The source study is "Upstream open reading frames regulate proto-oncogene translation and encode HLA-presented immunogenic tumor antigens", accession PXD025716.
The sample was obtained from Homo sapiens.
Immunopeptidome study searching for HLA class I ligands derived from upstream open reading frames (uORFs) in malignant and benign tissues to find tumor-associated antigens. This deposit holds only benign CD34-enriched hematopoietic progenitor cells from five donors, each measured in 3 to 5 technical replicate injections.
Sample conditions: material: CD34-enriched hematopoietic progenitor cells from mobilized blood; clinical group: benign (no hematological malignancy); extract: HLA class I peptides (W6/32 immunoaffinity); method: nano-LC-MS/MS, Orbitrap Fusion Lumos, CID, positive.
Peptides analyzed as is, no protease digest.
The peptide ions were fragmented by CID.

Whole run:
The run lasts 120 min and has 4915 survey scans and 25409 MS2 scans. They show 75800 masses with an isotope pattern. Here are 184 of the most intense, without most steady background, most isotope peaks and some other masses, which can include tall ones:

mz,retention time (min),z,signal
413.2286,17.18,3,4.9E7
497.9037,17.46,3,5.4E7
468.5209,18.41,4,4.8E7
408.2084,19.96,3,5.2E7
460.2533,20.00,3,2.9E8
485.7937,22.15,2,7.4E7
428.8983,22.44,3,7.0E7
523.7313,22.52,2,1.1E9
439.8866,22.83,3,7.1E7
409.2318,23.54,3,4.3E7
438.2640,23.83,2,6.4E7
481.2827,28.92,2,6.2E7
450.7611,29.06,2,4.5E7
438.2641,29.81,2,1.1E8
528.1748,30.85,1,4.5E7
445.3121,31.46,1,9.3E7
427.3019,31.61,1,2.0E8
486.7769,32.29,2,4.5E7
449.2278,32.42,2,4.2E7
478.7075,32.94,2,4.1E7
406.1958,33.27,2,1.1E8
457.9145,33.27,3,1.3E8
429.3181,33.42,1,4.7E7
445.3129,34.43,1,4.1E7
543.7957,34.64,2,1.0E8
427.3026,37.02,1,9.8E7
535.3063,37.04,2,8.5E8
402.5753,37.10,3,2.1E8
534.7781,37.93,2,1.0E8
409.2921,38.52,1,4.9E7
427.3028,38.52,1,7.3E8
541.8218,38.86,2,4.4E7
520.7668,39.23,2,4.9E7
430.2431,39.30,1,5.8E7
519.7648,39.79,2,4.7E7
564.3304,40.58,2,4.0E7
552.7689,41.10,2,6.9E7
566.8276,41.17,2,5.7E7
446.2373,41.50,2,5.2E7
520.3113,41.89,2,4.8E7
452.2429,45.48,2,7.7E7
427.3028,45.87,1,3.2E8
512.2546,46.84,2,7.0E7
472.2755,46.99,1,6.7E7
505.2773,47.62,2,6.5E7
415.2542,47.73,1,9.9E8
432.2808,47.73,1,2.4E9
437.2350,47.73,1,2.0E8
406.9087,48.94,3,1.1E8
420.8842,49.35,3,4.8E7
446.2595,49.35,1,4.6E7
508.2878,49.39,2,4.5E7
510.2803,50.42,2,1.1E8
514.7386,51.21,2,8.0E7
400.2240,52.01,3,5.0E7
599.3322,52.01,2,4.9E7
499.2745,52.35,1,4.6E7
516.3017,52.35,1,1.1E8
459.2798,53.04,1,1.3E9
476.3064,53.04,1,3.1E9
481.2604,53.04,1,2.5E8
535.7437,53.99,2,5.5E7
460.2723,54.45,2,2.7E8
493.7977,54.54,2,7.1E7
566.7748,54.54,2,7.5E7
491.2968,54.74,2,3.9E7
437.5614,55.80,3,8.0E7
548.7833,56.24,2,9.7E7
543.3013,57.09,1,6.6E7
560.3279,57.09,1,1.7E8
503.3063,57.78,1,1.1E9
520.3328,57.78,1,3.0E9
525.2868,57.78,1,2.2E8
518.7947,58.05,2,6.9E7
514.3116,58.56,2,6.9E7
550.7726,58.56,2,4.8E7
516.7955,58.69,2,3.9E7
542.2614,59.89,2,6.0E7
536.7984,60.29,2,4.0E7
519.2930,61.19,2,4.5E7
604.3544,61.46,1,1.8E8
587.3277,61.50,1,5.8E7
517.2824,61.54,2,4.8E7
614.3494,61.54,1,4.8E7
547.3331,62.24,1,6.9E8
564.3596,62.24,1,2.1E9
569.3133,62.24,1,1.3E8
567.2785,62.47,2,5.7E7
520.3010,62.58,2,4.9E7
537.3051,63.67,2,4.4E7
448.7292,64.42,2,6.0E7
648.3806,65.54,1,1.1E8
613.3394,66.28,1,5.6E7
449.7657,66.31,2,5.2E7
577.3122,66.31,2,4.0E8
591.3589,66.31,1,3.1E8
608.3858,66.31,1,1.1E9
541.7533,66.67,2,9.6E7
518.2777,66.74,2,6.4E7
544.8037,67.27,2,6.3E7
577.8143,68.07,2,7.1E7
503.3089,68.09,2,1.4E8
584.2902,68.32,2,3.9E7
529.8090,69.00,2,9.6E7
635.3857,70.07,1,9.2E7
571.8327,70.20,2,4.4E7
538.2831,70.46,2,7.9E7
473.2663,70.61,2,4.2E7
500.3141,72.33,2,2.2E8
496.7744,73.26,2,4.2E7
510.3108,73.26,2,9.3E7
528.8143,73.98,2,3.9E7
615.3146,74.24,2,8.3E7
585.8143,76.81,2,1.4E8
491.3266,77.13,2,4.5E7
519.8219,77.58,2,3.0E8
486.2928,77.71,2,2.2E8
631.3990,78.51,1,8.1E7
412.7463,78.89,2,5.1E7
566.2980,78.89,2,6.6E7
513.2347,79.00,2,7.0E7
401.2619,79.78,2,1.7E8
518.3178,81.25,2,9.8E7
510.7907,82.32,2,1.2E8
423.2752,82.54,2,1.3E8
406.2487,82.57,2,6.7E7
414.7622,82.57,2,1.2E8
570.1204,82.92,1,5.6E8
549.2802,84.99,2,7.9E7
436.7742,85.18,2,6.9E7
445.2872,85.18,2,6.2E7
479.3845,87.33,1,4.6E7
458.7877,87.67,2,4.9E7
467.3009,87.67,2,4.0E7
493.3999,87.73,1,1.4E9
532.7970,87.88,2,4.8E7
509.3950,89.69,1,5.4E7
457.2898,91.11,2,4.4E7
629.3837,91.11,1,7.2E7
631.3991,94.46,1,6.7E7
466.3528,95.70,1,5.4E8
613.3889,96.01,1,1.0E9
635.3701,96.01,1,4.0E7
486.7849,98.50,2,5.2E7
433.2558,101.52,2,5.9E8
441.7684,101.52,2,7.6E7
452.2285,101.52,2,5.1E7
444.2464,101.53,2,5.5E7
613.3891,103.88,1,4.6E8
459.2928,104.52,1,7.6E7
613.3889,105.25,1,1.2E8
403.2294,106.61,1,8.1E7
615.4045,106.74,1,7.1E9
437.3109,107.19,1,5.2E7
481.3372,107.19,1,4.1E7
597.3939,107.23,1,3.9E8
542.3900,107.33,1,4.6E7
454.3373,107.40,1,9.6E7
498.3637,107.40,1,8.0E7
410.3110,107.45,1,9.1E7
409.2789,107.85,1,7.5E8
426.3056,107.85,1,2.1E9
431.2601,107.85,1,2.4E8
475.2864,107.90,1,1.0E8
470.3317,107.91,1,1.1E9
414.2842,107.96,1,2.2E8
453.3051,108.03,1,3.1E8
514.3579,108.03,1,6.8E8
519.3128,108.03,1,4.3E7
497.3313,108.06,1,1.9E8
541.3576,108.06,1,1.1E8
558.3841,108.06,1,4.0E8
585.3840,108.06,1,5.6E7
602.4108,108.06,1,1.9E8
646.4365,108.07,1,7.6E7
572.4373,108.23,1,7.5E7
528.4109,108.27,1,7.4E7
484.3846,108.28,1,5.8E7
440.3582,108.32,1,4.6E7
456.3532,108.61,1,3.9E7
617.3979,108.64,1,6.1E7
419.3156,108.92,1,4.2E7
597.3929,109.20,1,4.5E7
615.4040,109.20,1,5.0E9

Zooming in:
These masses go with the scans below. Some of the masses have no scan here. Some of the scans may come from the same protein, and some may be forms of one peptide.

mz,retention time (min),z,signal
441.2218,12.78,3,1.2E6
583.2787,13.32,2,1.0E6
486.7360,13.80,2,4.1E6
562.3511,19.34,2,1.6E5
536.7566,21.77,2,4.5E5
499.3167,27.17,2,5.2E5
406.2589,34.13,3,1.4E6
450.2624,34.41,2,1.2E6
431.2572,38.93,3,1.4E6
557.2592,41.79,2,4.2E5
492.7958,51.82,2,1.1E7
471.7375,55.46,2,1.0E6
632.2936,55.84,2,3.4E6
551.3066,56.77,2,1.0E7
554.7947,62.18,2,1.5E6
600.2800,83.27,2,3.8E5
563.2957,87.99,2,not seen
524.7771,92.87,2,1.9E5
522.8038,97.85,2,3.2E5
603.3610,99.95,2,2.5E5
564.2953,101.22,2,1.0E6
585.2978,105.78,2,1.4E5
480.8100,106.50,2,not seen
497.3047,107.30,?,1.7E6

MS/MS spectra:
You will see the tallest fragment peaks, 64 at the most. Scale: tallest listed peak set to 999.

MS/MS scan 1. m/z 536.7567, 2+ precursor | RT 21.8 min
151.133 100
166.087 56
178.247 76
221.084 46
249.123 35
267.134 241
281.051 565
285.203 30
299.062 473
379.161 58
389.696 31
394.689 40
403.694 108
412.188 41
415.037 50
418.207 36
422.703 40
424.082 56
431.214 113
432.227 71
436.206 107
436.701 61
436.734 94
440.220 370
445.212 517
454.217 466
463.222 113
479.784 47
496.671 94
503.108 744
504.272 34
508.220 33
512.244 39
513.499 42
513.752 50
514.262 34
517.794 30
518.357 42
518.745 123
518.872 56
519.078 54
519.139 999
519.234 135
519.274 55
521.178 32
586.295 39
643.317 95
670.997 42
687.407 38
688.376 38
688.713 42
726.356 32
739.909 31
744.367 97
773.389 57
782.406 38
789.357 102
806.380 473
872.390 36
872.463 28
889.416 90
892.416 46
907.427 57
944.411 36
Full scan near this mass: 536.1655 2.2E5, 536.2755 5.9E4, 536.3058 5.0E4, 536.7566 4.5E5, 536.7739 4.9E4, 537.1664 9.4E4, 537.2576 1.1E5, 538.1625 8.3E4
Peaks accounted for: 166.087 is y1; 267.134 is y2; 944.411 is y8; 285.203 is b2; 586.295 is b5; 643.317 is b6; 806.380 is b7; 403.694 is b7(2+); 907.427 is b8; 454.217 is b8(2+); 249.123 is y2-H2O; 412.188 is y3-H2O; 512.244 is b4-NH3; 789.357 is b7-NH3; 394.689 is b7-H2O(2+); 889.416 is b8-H2O; 445.212 is b8-H2O(2+); 379.161 is GGYT internal
Possible sequences: {"KREDGGYTF": "almost certain"}
Protein: Transducin beta-like protein 2 (TBL2, Q9Y4P3)

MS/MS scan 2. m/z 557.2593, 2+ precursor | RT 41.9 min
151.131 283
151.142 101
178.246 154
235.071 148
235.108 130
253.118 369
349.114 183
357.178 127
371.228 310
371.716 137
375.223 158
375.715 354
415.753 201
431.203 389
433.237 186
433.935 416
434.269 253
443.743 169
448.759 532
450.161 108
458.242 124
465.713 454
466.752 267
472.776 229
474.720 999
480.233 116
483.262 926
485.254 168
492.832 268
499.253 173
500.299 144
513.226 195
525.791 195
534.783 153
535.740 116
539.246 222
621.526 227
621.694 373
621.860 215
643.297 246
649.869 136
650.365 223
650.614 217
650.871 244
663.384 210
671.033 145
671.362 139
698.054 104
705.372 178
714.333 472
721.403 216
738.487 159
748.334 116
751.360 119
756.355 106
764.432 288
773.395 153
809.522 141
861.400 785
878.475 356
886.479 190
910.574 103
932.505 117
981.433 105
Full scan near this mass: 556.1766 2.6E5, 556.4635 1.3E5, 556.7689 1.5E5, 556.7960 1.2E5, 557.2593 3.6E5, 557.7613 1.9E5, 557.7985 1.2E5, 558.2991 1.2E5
Peaks accounted for: 253.118 is y2; 480.233 is b4; 643.297 is b5; 714.333 is b6; 861.400 is b7; 431.203 is b7(2+); 474.720 is b8(2+); 235.108 is y2-H2O; 465.713 is b8-H2O(2+)
Possible sequences: {"GRHEYAFSF": "almost certain"}
Protein: Arrestin domain-containing protein 3 (ARRDC3, Q96B67)

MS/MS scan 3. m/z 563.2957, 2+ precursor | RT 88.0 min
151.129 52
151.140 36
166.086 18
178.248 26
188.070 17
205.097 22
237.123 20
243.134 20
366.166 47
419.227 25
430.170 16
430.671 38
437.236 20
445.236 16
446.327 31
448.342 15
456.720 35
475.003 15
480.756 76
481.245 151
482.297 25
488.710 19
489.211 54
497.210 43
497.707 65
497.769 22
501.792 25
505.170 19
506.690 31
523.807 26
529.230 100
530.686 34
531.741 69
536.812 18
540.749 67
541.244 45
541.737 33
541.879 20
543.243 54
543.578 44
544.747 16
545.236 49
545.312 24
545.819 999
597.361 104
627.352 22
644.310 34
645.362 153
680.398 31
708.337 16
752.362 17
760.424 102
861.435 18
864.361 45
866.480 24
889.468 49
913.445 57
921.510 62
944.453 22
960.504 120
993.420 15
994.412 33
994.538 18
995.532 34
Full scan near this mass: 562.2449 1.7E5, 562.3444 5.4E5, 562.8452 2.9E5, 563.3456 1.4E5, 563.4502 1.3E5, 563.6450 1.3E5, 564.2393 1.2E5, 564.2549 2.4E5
Peaks accounted for: 166.086 is y1; 237.123 is y2; 366.166 is y3; 529.230 is y4; 597.361 is b5; 760.424 is b6; 889.468 is b7; 960.504 is b8
Possible sequences: {"QELLIYEAF": "almost certain"}
Protein: Cleavage and polyadenylation specificity factor subunit 1 (CPSF1, Q10570)

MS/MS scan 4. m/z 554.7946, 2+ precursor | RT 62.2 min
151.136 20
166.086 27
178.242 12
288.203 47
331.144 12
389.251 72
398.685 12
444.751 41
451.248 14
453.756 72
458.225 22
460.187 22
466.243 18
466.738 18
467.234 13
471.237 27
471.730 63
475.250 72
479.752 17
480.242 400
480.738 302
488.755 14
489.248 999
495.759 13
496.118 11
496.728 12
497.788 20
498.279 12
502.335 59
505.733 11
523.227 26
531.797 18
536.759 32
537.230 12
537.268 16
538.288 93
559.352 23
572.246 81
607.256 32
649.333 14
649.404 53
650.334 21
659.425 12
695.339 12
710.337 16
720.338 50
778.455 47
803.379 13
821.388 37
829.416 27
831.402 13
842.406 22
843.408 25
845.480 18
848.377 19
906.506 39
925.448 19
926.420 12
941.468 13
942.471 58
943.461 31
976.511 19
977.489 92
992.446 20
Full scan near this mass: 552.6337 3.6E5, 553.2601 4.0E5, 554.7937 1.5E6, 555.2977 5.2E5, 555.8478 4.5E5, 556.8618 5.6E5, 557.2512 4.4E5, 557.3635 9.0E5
Peaks accounted for: 288.203 is y2; 389.251 is y3; 502.335 is y4; 649.404 is y5; 906.506 is y7; 453.756 is y7(2+); 331.144 is b3; 460.187 is b4; 607.256 is b5; 720.338 is b6; 821.388 is b7; 977.489 is b8; 489.248 is b8(2+); 444.751 is y7-H2O(2+); 803.379 is b7-H2O; 480.242 is b8-H2O(2+); 480.738 is b8-NH3(2+)
Possible sequences: {"AMQEFLTRL": "almost certain"}
Protein: Dual E2 ubiquitin-conjugating enzyme/E3 ubiquitin-protein ligase BIRC6 (BIRC6, Q9NR09)

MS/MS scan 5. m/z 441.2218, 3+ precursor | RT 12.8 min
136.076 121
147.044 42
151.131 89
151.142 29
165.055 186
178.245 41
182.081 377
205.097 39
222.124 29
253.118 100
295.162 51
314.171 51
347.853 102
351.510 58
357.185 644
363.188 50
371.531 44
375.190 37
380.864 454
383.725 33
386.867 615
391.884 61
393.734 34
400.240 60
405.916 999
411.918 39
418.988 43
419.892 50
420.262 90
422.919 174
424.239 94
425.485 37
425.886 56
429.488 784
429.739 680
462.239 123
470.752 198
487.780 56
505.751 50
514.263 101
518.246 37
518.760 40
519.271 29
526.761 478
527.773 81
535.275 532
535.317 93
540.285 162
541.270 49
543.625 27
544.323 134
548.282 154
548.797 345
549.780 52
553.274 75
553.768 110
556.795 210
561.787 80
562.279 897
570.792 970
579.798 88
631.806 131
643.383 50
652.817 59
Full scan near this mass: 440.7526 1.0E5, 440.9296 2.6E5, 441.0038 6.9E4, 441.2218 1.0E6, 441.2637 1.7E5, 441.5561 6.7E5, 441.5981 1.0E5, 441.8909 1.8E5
Peaks accounted for: 182.081 is y1; 253.118 is y2; 470.752 is b7(2+); 535.275 is b8(2+); 570.792 is b9(2+); 462.239 is b7-NH3(2+); 526.761 is b8-NH3(2+); 561.787 is b9-H2O(2+); 562.279 is b9-NH3(2+); 136.076 is imm Y
Possible sequences: {"RRRHYNGEAY": "highly likely"}
Protein: DnaJ homolog subfamily A member 1 (DNAJA1, P31689)

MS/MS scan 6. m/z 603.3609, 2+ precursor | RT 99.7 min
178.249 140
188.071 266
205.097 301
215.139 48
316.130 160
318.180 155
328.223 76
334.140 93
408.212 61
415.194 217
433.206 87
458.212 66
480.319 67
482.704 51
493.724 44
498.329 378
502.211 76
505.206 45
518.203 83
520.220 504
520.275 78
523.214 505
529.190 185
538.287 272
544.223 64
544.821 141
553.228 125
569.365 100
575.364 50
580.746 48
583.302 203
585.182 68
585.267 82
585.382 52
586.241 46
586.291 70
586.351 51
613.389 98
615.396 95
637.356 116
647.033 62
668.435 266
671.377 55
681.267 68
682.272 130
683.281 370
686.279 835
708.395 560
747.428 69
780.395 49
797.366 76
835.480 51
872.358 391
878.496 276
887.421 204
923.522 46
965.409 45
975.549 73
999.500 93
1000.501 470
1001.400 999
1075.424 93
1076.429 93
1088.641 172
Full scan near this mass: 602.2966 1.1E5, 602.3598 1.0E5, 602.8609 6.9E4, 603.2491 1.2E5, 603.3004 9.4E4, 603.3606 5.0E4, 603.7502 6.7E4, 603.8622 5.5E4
Peaks accounted for: 538.287 is y5; 637.356 is y6; 708.395 is y7; 878.496 is y9; 215.139 is b2; 328.223 is b3; 498.329 is b5; 569.365 is b6; 668.435 is b7; 975.549 is b10; 1088.641 is b11; 520.275 is y5-H2O; 480.319 is b5-H2O
Possible sequences: {"TLLGLAVGSYLV": "almost certain"}
Protein: NADH-cytochrome b5 reductase 1 (CYB5R1, Q9UHQ9)

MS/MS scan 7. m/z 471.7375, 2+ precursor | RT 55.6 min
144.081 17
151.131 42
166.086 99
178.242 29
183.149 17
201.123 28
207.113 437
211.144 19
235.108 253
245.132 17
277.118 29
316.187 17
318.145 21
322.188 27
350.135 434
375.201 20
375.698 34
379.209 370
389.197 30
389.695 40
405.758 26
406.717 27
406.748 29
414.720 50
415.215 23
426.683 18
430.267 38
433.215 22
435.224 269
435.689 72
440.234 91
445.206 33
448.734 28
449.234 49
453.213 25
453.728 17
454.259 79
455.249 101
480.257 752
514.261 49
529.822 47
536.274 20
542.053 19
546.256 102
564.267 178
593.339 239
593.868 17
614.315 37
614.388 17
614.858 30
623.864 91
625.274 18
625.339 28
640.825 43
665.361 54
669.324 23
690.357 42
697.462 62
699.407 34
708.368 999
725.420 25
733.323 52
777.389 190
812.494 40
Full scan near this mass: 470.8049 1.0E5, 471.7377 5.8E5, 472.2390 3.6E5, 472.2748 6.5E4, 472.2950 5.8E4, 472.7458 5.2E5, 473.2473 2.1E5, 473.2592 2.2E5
Peaks accounted for: 166.086 is y1; 322.188 is y2; 379.209 is y3; 480.257 is y4; 593.339 is y5; 708.368 is y6; 235.108 is b2; 350.135 is b3; 564.267 is b5; 777.389 is b7; 389.197 is b7(2+); 690.357 is y6-H2O; 445.206 is b4-H2O; 546.256 is b5-H2O; 207.113 is a2; 536.274 is a5
Possible sequences: {"SFDITGRF": "almost certain"}
Protein: Transducin beta-like protein 2 (TBL2, Q9Y4P3)

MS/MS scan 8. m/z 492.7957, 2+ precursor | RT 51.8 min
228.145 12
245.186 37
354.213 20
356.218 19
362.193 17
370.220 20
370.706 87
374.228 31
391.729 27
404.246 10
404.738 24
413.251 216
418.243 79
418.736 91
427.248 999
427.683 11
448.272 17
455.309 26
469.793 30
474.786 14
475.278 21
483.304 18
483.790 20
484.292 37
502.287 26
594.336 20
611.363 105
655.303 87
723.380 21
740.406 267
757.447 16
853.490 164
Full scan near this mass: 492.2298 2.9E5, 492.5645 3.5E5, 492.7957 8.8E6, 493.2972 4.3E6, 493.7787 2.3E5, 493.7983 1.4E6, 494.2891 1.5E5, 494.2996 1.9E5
Peaks accounted for: 245.186 is y2; 374.228 is y3; 502.287 is y4; 757.447 is y7; 228.145 is b2; 370.220 is b4; 483.304 is b5; 611.363 is b6; 740.406 is b7; 370.706 is b7(2+); 853.490 is b8; 427.248 is b8(2+); 356.218 is y3-H2O; 448.272 is y8-H2O(2+); 594.336 is b6-NH3; 723.380 is b7-NH3; 362.193 is b7-NH3(2+); 418.243 is b8-H2O(2+); 418.736 is b8-NH3(2+); 455.309 is a5; 483.790 is p-H2O(2+)
Possible sequences: {"ARAALQELL": "almost certain"}
Protein: Small ribosomal subunit protein eS25 (RPS25, P62851)

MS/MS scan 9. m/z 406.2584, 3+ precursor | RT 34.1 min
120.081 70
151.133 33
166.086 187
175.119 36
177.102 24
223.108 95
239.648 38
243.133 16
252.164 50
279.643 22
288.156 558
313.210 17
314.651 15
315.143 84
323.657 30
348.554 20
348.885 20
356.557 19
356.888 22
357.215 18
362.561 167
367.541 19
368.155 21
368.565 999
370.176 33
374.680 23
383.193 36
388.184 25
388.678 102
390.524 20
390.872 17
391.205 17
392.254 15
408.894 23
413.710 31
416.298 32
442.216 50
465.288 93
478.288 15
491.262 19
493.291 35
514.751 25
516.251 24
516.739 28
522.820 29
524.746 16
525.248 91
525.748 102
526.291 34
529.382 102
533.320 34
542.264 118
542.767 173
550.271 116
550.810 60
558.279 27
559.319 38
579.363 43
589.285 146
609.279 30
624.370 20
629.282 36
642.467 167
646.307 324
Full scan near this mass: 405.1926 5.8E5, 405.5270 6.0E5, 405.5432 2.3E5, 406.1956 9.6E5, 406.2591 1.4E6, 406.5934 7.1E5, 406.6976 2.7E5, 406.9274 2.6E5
Peaks accounted for: 416.298 is y3; 529.382 is y4; 642.467 is y5; 313.210 is b2; 288.156 is b4(2+); 465.288 is b7(2+); 558.279 is b4-NH3; 279.643 is b4-NH3(2+); 120.081 is imm F
Possible sequences: {"RRFDLLKRI": "almost certain"}
Protein: CASP8 and FADD-like apoptosis regulator (CFLAR, O15519)
Probably co-isolated: GRGGNFGF/2 at m/z 406.20, with 166.086 is y1; 223.108 is y2; 370.176 is y3; 442.216 is b5; 589.285 is b6; 646.307 is b7

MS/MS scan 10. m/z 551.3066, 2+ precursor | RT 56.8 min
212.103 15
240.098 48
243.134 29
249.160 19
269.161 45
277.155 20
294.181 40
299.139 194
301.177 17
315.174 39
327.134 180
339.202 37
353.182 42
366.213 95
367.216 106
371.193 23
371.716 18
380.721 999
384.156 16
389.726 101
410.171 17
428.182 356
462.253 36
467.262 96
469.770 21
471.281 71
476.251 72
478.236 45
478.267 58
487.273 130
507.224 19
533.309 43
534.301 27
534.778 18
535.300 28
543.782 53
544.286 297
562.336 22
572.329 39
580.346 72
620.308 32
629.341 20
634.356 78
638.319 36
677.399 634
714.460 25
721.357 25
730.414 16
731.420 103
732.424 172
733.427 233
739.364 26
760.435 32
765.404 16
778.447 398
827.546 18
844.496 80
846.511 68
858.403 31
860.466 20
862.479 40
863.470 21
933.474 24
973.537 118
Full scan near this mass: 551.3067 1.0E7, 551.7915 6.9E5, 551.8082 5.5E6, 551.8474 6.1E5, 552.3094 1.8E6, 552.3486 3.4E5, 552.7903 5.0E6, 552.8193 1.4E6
Peaks accounted for: 535.300 is y4; 634.356 is y5; 731.420 is y6; 366.213 is y6(2+); 844.496 is y7; 973.537 is y8; 487.273 is y8(2+); 371.193 is b3; 478.267 is y8-H2O(2+); 240.098 is b2-H2O; 353.182 is b3-H2O
Possible sequences: {"QEIPVNVRF": "highly likely"}
Protein: Cytosolic non-specific dipeptidase (CNDP2, Q96KP4)

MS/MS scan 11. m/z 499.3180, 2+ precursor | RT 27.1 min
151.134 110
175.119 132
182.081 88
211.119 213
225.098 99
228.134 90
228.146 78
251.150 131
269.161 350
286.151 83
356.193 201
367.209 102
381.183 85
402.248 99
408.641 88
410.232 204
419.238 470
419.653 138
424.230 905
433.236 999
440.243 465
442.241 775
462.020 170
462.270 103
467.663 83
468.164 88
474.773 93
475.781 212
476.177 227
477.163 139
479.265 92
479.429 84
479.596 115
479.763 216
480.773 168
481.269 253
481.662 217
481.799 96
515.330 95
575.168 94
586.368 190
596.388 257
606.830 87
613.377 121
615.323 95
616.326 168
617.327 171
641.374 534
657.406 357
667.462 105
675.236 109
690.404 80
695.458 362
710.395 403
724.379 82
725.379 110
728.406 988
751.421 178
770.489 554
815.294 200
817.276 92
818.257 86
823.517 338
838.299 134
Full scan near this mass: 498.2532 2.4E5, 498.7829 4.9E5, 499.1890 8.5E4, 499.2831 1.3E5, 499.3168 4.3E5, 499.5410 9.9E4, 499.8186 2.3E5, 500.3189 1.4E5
Peaks accounted for: 175.119 is y1; 402.248 is y3; 515.330 is y4; 586.368 is y5; 657.406 is y6; 770.489 is y7; 228.146 is b2; 596.388 is b6; 695.458 is b7; 823.517 is b8; 286.151 is y2-NH3; 211.119 is b2-NH3; 667.462 is a7
Possible sequences: {"ARLAALVQR": "almost certain"}
Protein: Coiled-coil domain-containing protein 85B (CCDC85B, Q15834)

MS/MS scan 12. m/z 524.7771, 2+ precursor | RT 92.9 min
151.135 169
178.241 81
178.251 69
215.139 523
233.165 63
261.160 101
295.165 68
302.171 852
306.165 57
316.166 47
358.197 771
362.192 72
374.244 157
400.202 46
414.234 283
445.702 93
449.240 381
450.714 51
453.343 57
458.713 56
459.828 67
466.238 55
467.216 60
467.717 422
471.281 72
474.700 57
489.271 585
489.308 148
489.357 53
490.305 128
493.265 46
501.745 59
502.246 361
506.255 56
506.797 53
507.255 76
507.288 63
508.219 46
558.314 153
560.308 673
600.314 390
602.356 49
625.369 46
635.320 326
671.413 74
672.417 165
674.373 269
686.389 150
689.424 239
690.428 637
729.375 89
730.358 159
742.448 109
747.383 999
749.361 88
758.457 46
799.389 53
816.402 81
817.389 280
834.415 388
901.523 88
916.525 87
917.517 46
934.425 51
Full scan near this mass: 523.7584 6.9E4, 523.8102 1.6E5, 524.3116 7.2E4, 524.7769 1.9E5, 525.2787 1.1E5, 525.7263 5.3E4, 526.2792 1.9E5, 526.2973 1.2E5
Peaks accounted for: 215.139 is y2; 302.171 is y3; 449.240 is y4; 635.320 is y5; 749.361 is y6; 414.234 is b4; 600.314 is b5; 747.383 is b6; 834.415 is b7; 729.375 is b6-H2O; 730.358 is b6-NH3; 816.402 is b7-H2O; 817.389 is b7-NH3
Possible sequences: {"SVLNWFSPV": "almost certain"}
Protein: Pyridoxal-dependent decarboxylase domain-containing protein 1 (PDXDC1, Q6P996)
Probably co-isolated: IYLVSIPEL/2 at m/z 523.81, with 358.197 is y3; 471.281 is y4; 489.308 is b4; 558.314 is y5; 689.424 is b6

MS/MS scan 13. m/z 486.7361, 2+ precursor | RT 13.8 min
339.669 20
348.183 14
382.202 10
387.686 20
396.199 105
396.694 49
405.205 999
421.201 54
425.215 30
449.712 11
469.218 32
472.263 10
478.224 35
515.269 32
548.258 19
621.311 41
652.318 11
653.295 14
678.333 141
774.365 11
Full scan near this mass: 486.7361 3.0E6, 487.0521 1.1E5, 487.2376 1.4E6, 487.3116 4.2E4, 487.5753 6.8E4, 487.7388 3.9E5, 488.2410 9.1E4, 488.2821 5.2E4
Peaks accounted for: 425.215 is y3; 348.183 is y6(2+); 548.258 is b6; 621.311 is y5-NH3; 678.333 is y6-NH3; 339.669 is y6-NH3(2+); 449.712 is y8-NH3(2+); 478.224 is p-NH3(2+)
Possible sequences: {"GYGGGRSYR": "highly likely"}
Protein: Keratin, type II cytoskeletal 1b (KRT77, Q7Z794) (or a close relative), a common contaminant

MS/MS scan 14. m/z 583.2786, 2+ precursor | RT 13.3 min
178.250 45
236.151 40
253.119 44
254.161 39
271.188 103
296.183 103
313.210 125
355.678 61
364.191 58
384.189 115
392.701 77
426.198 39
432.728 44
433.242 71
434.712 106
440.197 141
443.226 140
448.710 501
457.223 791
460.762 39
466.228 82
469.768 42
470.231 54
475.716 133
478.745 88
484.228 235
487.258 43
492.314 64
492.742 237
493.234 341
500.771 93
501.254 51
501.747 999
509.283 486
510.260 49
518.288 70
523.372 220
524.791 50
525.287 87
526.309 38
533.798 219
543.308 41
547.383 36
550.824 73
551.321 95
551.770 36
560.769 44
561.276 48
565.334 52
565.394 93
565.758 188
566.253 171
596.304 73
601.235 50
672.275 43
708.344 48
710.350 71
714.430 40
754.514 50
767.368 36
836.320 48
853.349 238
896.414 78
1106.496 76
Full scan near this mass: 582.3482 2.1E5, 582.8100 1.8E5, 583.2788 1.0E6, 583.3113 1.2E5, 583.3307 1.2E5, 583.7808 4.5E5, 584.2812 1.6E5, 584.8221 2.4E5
Against scan 5, this peptide measures about 156.10 Da lighter. Shared peaks include scan 5's y2. Shifted by that mass, divided by the ion's charge: scan 5's b7(2+) to 392.701 (b6(2+) here), b8(2+) to 457.223 (b7(2+) here), b9(2+) to 492.742 (b8(2+) here).
Peaks accounted for: 253.119 is y2; 853.349 is y7; 313.210 is b2; 364.191 is b5(2+); 392.701 is b6(2+); 457.223 is b7(2+); 492.742 is b8(2+); 836.320 is y7-NH3; 296.183 is b2-NH3; 433.242 is b3-NH3; 596.304 is b4-NH3; 710.350 is b5-NH3; 355.678 is b5-NH3(2+); 767.368 is b6-NH3; 384.189 is b6-NH3(2+); 896.414 is b7-NH3; 448.710 is b7-NH3(2+); 484.228 is b8-NH3(2+)
Possible sequences: {"RRHYNGEAY": "almost certain"}
Protein: DnaJ homolog subfamily A member 1 (DNAJA1, P31689)

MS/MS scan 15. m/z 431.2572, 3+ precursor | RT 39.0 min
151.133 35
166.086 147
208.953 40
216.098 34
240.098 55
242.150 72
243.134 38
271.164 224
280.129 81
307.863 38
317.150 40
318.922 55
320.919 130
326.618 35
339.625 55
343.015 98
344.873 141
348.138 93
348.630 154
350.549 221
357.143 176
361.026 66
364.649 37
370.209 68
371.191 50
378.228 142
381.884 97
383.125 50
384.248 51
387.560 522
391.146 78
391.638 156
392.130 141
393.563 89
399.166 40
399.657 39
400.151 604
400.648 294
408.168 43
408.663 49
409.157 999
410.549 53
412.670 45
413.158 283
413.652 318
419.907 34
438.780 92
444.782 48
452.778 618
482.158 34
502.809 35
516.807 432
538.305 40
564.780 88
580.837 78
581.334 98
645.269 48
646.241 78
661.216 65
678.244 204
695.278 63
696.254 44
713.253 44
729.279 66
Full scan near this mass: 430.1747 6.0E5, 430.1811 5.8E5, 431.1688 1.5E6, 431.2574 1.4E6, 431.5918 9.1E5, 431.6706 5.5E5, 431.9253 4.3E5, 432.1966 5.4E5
Peaks accounted for: 271.164 is b4(2+); 384.248 is b6(2+); 452.778 is b7(2+); 516.807 is b8(2+); 580.837 is b9(2+); 242.150 is y2-H2O; 243.134 is y2-NH3; 370.209 is y3-H2O; 371.191 is y3-NH3; 581.334 is b9(2+)+i
Possible sequences: {"RRLDLLHQQL": "highly likely"}
Protein: Serine/threonine-protein kinase N1 (PKN1, Q16512)

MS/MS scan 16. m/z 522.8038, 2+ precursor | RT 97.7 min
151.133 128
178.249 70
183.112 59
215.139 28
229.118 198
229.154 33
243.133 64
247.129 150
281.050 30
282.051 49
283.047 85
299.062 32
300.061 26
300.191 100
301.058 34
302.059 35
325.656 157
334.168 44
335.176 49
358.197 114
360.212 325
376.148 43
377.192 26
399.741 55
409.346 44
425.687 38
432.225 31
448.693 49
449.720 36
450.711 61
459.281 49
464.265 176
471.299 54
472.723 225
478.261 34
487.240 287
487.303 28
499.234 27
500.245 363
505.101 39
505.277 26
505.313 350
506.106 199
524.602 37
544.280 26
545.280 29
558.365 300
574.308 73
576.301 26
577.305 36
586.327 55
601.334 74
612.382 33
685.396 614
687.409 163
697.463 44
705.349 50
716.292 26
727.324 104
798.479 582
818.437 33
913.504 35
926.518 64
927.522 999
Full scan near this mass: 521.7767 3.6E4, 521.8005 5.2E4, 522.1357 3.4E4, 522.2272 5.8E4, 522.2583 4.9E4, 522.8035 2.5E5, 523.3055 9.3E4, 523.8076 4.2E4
Peaks accounted for: 247.129 is y2; 360.212 is y3; 459.281 is y4; 574.308 is y5; 705.349 is y6; 818.437 is y7; 471.299 is b4; 586.327 is b5; 685.396 is b6; 798.479 is b7; 927.522 is b8; 229.118 is y2-H2O; 913.504 is y8-H2O; 215.139 is IE-CO internal; 243.133 is IE internal
Possible sequences: {"ILIMDVIEV": "almost certain"}
Protein: Cleavage and polyadenylation specificity factor subunit 1 (CPSF1, Q10570)

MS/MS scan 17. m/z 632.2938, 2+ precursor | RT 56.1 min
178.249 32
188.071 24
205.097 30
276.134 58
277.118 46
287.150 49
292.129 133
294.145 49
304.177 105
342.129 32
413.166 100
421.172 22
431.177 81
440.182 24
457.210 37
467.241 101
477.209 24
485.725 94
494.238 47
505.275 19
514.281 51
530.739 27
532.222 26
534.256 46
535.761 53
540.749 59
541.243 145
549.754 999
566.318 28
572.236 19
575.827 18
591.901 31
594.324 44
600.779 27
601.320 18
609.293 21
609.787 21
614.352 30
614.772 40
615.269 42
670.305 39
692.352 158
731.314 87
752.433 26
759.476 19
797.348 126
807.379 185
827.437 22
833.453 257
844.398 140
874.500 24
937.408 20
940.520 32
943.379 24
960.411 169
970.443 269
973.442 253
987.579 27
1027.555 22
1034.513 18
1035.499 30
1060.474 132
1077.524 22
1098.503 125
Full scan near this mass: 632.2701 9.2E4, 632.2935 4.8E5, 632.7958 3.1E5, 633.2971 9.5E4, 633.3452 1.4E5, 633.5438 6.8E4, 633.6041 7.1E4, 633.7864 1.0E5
Peaks accounted for: 294.145 is y2; 457.210 is y3; 572.236 is y4; 797.348 is y6; 960.411 is y7; 304.177 is b2; 467.241 is b3; 692.352 is b5; 807.379 is b6; 970.443 is b7; 485.725 is b7(2+); 1098.503 is b8; 549.754 is b8(2+); 276.134 is y2-H2O; 277.118 is y2-NH3; 440.182 is y3-NH3; 943.379 is y7-NH3; 287.150 is b2-NH3; 477.209 is b7-NH3(2+); 540.749 is b8-H2O(2+); 541.243 is b8-NH3(2+); 292.129 is YQ internal
Possible sequences: {"FRYPQDYQF": "almost certain"}
Protein: Translocon-associated protein subunit alpha (SSR1, P43307)

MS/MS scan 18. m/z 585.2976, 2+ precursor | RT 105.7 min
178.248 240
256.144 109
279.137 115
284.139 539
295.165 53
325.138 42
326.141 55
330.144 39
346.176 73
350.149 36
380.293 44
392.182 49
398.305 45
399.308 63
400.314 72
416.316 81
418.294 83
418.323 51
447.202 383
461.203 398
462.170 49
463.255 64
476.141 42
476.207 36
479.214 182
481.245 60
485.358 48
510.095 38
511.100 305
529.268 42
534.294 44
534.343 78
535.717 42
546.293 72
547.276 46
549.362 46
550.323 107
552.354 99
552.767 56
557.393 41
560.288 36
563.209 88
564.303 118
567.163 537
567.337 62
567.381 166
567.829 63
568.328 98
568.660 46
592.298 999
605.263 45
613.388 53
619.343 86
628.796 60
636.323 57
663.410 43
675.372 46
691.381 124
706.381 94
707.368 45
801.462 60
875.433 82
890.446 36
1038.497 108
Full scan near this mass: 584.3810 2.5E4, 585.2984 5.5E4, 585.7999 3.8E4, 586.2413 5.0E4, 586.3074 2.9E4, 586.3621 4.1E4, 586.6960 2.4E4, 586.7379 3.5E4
Peaks accounted for: 295.165 is y2; 481.245 is y3; 691.381 is y5; 479.214 is b4; 592.298 is b5; 875.433 is b7; 1038.497 is b8; 560.288 is y4-H2O; 346.176 is b3-H2O; 461.203 is b4-H2O; 564.303 is a5; 392.182 is YLD internal; 447.202 is PWY internal
Possible sequences: {"SYLDLPWYL": "almost certain"}
Protein: Toll-like receptor 1 (TLR1, Q15399)

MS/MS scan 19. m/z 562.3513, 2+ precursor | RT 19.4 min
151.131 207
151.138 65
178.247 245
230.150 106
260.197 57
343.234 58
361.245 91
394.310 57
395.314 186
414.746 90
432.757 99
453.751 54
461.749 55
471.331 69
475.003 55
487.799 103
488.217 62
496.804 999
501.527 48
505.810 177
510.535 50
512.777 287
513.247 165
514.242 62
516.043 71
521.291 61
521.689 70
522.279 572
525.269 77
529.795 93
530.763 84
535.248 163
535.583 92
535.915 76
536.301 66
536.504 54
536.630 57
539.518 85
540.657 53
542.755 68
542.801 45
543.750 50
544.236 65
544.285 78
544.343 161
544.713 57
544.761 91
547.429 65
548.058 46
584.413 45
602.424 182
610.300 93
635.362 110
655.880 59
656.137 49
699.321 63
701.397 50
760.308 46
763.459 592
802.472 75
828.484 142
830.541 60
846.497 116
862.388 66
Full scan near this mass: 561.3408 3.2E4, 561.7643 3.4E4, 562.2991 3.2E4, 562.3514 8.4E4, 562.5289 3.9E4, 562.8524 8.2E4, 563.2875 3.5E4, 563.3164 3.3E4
Peaks accounted for: 260.197 is y2; 361.245 is y3; 602.424 is y5; 830.541 is y7; 522.279 is b4; 635.362 is b5; 763.459 is b6; 432.757 is b7(2+); 496.804 is b8(2+); 343.234 is y3-H2O; 471.331 is y4-H2O; 584.413 is y5-H2O; 846.497 is b7-H2O; 487.799 is b8-H2O(2+); 230.150 is KT internal
Possible sequences: {"HRIDLKTKI": "almost certain"}
Protein: CASP8 and FADD-like apoptosis regulator (CFLAR, O15519)

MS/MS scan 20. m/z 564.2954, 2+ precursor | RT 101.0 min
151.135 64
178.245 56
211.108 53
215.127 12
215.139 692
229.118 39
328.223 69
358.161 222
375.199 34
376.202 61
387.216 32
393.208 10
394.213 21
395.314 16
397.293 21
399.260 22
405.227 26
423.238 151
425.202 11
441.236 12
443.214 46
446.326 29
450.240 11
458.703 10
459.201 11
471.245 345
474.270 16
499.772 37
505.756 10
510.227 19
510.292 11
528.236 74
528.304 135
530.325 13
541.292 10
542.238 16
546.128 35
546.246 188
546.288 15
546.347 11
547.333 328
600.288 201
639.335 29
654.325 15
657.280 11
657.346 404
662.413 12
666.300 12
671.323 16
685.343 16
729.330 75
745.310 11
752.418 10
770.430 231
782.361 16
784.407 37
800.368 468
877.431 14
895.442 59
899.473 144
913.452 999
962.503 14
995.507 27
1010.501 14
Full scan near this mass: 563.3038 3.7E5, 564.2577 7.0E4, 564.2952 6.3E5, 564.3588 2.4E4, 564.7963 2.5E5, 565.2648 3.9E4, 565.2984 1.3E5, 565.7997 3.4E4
Peaks accounted for: 215.139 is y2; 328.223 is y3; 399.260 is y4; 528.304 is y5; 657.346 is y6; 770.430 is y7; 899.473 is y8; 229.118 is b2; 358.161 is b3; 471.245 is b4; 600.288 is b5; 729.330 is b6; 800.368 is b7; 913.452 is b8; 1010.501 is b9; 510.292 is y5-H2O; 639.335 is y6-H2O; 752.418 is y7-H2O; 211.108 is b2-H2O; 782.361 is b7-H2O; 895.442 is b8-H2O; 443.214 is LEEA internal
Possible sequences: {"[Acetyl]-SVELEEALPV": "almost certain"}
Protein: Histone H1.10 (H1-10, Q92522)

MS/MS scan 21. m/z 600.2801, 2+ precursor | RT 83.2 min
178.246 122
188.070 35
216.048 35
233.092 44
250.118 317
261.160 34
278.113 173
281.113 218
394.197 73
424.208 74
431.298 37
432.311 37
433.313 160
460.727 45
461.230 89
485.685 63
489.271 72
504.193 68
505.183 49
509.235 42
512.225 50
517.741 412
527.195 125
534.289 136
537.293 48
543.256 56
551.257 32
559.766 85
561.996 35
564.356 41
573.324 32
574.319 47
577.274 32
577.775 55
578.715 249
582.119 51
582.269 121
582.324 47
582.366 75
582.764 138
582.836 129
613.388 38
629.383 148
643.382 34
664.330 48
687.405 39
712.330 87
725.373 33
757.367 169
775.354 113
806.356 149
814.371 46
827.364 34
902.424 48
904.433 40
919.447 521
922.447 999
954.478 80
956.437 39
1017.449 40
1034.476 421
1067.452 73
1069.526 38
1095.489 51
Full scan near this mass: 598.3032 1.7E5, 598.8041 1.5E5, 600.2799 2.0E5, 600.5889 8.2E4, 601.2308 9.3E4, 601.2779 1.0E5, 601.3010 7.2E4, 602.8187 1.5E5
Peaks accounted for: 281.113 is y2; 394.197 is y3; 922.447 is y7; 543.256 is y8(2+); 278.113 is b2; 512.225 is b4; 806.356 is b6; 919.447 is b7; 1034.476 is b8; 517.741 is b8(2+); 904.433 is y7-H2O; 902.424 is b7-NH3; 1017.449 is b8-NH3; 250.118 is a2; 261.160 is FL internal; 757.367 is PHFFLD internal
Possible sequences: {"NYPHFFLDF": "almost certain"}
Protein: CYFIP-related Rac1 interactor A (CYRIA, Q9H0Q0)

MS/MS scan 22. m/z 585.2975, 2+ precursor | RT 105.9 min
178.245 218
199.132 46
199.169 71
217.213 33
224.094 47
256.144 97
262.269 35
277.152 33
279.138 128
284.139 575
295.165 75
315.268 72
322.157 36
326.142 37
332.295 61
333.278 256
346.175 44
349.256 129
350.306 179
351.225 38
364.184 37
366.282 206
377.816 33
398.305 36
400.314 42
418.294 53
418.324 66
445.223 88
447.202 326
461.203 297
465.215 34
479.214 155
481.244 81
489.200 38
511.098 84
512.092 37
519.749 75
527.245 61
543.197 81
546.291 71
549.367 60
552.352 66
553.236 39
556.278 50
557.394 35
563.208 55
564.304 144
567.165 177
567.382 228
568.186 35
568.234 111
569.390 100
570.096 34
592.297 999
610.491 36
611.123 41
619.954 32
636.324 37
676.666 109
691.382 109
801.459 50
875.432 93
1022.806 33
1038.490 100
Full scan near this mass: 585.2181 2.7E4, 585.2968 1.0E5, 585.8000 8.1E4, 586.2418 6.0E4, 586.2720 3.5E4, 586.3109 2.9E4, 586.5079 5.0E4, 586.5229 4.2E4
The same precursor as scan 18 and at about the same time. Shared peaks include scan 18's b4, b5, b7, b8, y2, y3 and y5.
Peaks accounted for: 295.165 is y2; 481.244 is y3; 691.382 is y5; 364.184 is b3; 479.214 is b4; 592.297 is b5; 875.432 is b7; 1038.490 is b8; 346.175 is b3-H2O; 461.203 is b4-H2O; 564.304 is a5; 447.202 is PWY internal
Possible sequences: {"SYLDLPWYL": "almost certain"}
Protein: Toll-like receptor 1 (TLR1, Q15399)

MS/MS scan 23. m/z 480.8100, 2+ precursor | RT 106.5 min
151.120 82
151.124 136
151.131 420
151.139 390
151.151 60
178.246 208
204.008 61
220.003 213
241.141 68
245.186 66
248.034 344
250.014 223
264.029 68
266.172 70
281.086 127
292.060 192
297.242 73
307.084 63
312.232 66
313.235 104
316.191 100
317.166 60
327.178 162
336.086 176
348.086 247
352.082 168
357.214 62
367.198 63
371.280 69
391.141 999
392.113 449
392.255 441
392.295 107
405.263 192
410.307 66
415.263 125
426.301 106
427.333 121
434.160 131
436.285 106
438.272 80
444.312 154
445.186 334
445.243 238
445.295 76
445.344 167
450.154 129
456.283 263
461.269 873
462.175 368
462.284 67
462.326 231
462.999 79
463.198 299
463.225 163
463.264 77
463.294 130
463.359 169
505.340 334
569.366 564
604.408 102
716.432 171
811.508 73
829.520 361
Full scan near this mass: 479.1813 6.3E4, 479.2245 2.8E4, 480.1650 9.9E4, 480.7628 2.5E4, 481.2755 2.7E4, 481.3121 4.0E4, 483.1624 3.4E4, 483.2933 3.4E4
Peaks accounted for: 245.186 is y2; 392.255 is y3; 505.340 is y4; 604.408 is y5; 357.214 is b4; 456.283 is b5; 569.366 is b6; 716.432 is b7; 829.520 is b8; 438.272 is b5-H2O; 811.508 is b8-H2O
Possible sequences: {"ALATVLFLI": "more likely than not", "VLGSVLFIL": "less likely"}
More than one sequence is compatible with the scan.
Protein: Transmembrane protein 230 (TMEM230, Q96A57), if the peptide is right

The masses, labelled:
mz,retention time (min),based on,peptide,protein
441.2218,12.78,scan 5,RRRHYNGEAY,DNAJA1
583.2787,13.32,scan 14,RRHYNGEAY,DNAJA1
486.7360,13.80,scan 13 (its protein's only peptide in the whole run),GYGGGRSYR,"KRT77 (or a close relative), a contaminant (rests on one peptide)"
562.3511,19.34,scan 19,HRIDLKTKI,CFLAR
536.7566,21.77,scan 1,KREDGGYTF,TBL2
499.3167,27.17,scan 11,ARLAALVQR,CCDC85B
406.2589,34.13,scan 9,RRFDLLKRI,CFLAR
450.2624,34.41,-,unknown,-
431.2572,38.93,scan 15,RRLDLLHQQL,PKN1
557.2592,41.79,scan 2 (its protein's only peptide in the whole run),GRHEYAFSF,ARRDC3 (rests on one peptide)
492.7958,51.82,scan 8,ARAALQELL,RPS25
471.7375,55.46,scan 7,SFDITGRF,TBL2
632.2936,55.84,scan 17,FRYPQDYQF,SSR1
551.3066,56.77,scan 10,QEIPVNVRF,CNDP2
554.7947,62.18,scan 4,AMQEFLTRL,BIRC6
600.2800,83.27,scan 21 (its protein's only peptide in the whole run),NYPHFFLDF,CYRIA (rests on one peptide)
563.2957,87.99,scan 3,QELLIYEAF,CPSF1
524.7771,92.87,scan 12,SVLNWFSPV,PDXDC1
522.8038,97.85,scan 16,ILIMDVIEV,CPSF1
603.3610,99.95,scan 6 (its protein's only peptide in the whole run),TLLGLAVGSYLV,CYB5R1 (rests on one peptide)
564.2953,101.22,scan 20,[Acetyl]-SVELEEALPV,H1-10
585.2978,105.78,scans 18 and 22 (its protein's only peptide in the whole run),SYLDLPWYL,TLR1 (rests on one peptide)
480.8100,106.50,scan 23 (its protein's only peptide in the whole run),ALATVLFLI (uncertain),"TMEM230, if the peptide is right (rests on one peptide)"
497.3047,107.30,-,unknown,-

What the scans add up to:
- Scans 1 and 7: 2 peptides of Transducin beta-like protein 2 (TBL2, Q9Y4P3). These scans cover residues 168-176 and 380-387 of its 447 residues.
- Scans 3 and 16: 2 peptides of Cleavage and polyadenylation specificity factor subunit 1 (CPSF1, Q10570). These scans cover residues 869-877 and 1139-1147 of its 1443 residues.
- Scans 5 and 14: 2 peptides of DnaJ homolog subfamily A member 1 (DNAJA1, P31689). These scans cover residues 372-381 of its 397 residues.
- Scans 9 and 19: 2 peptides of CASP8 and FADD-like apoptosis regulator (CFLAR, O15519). These scans cover residues 63-71 and 160-168 of its 480 residues.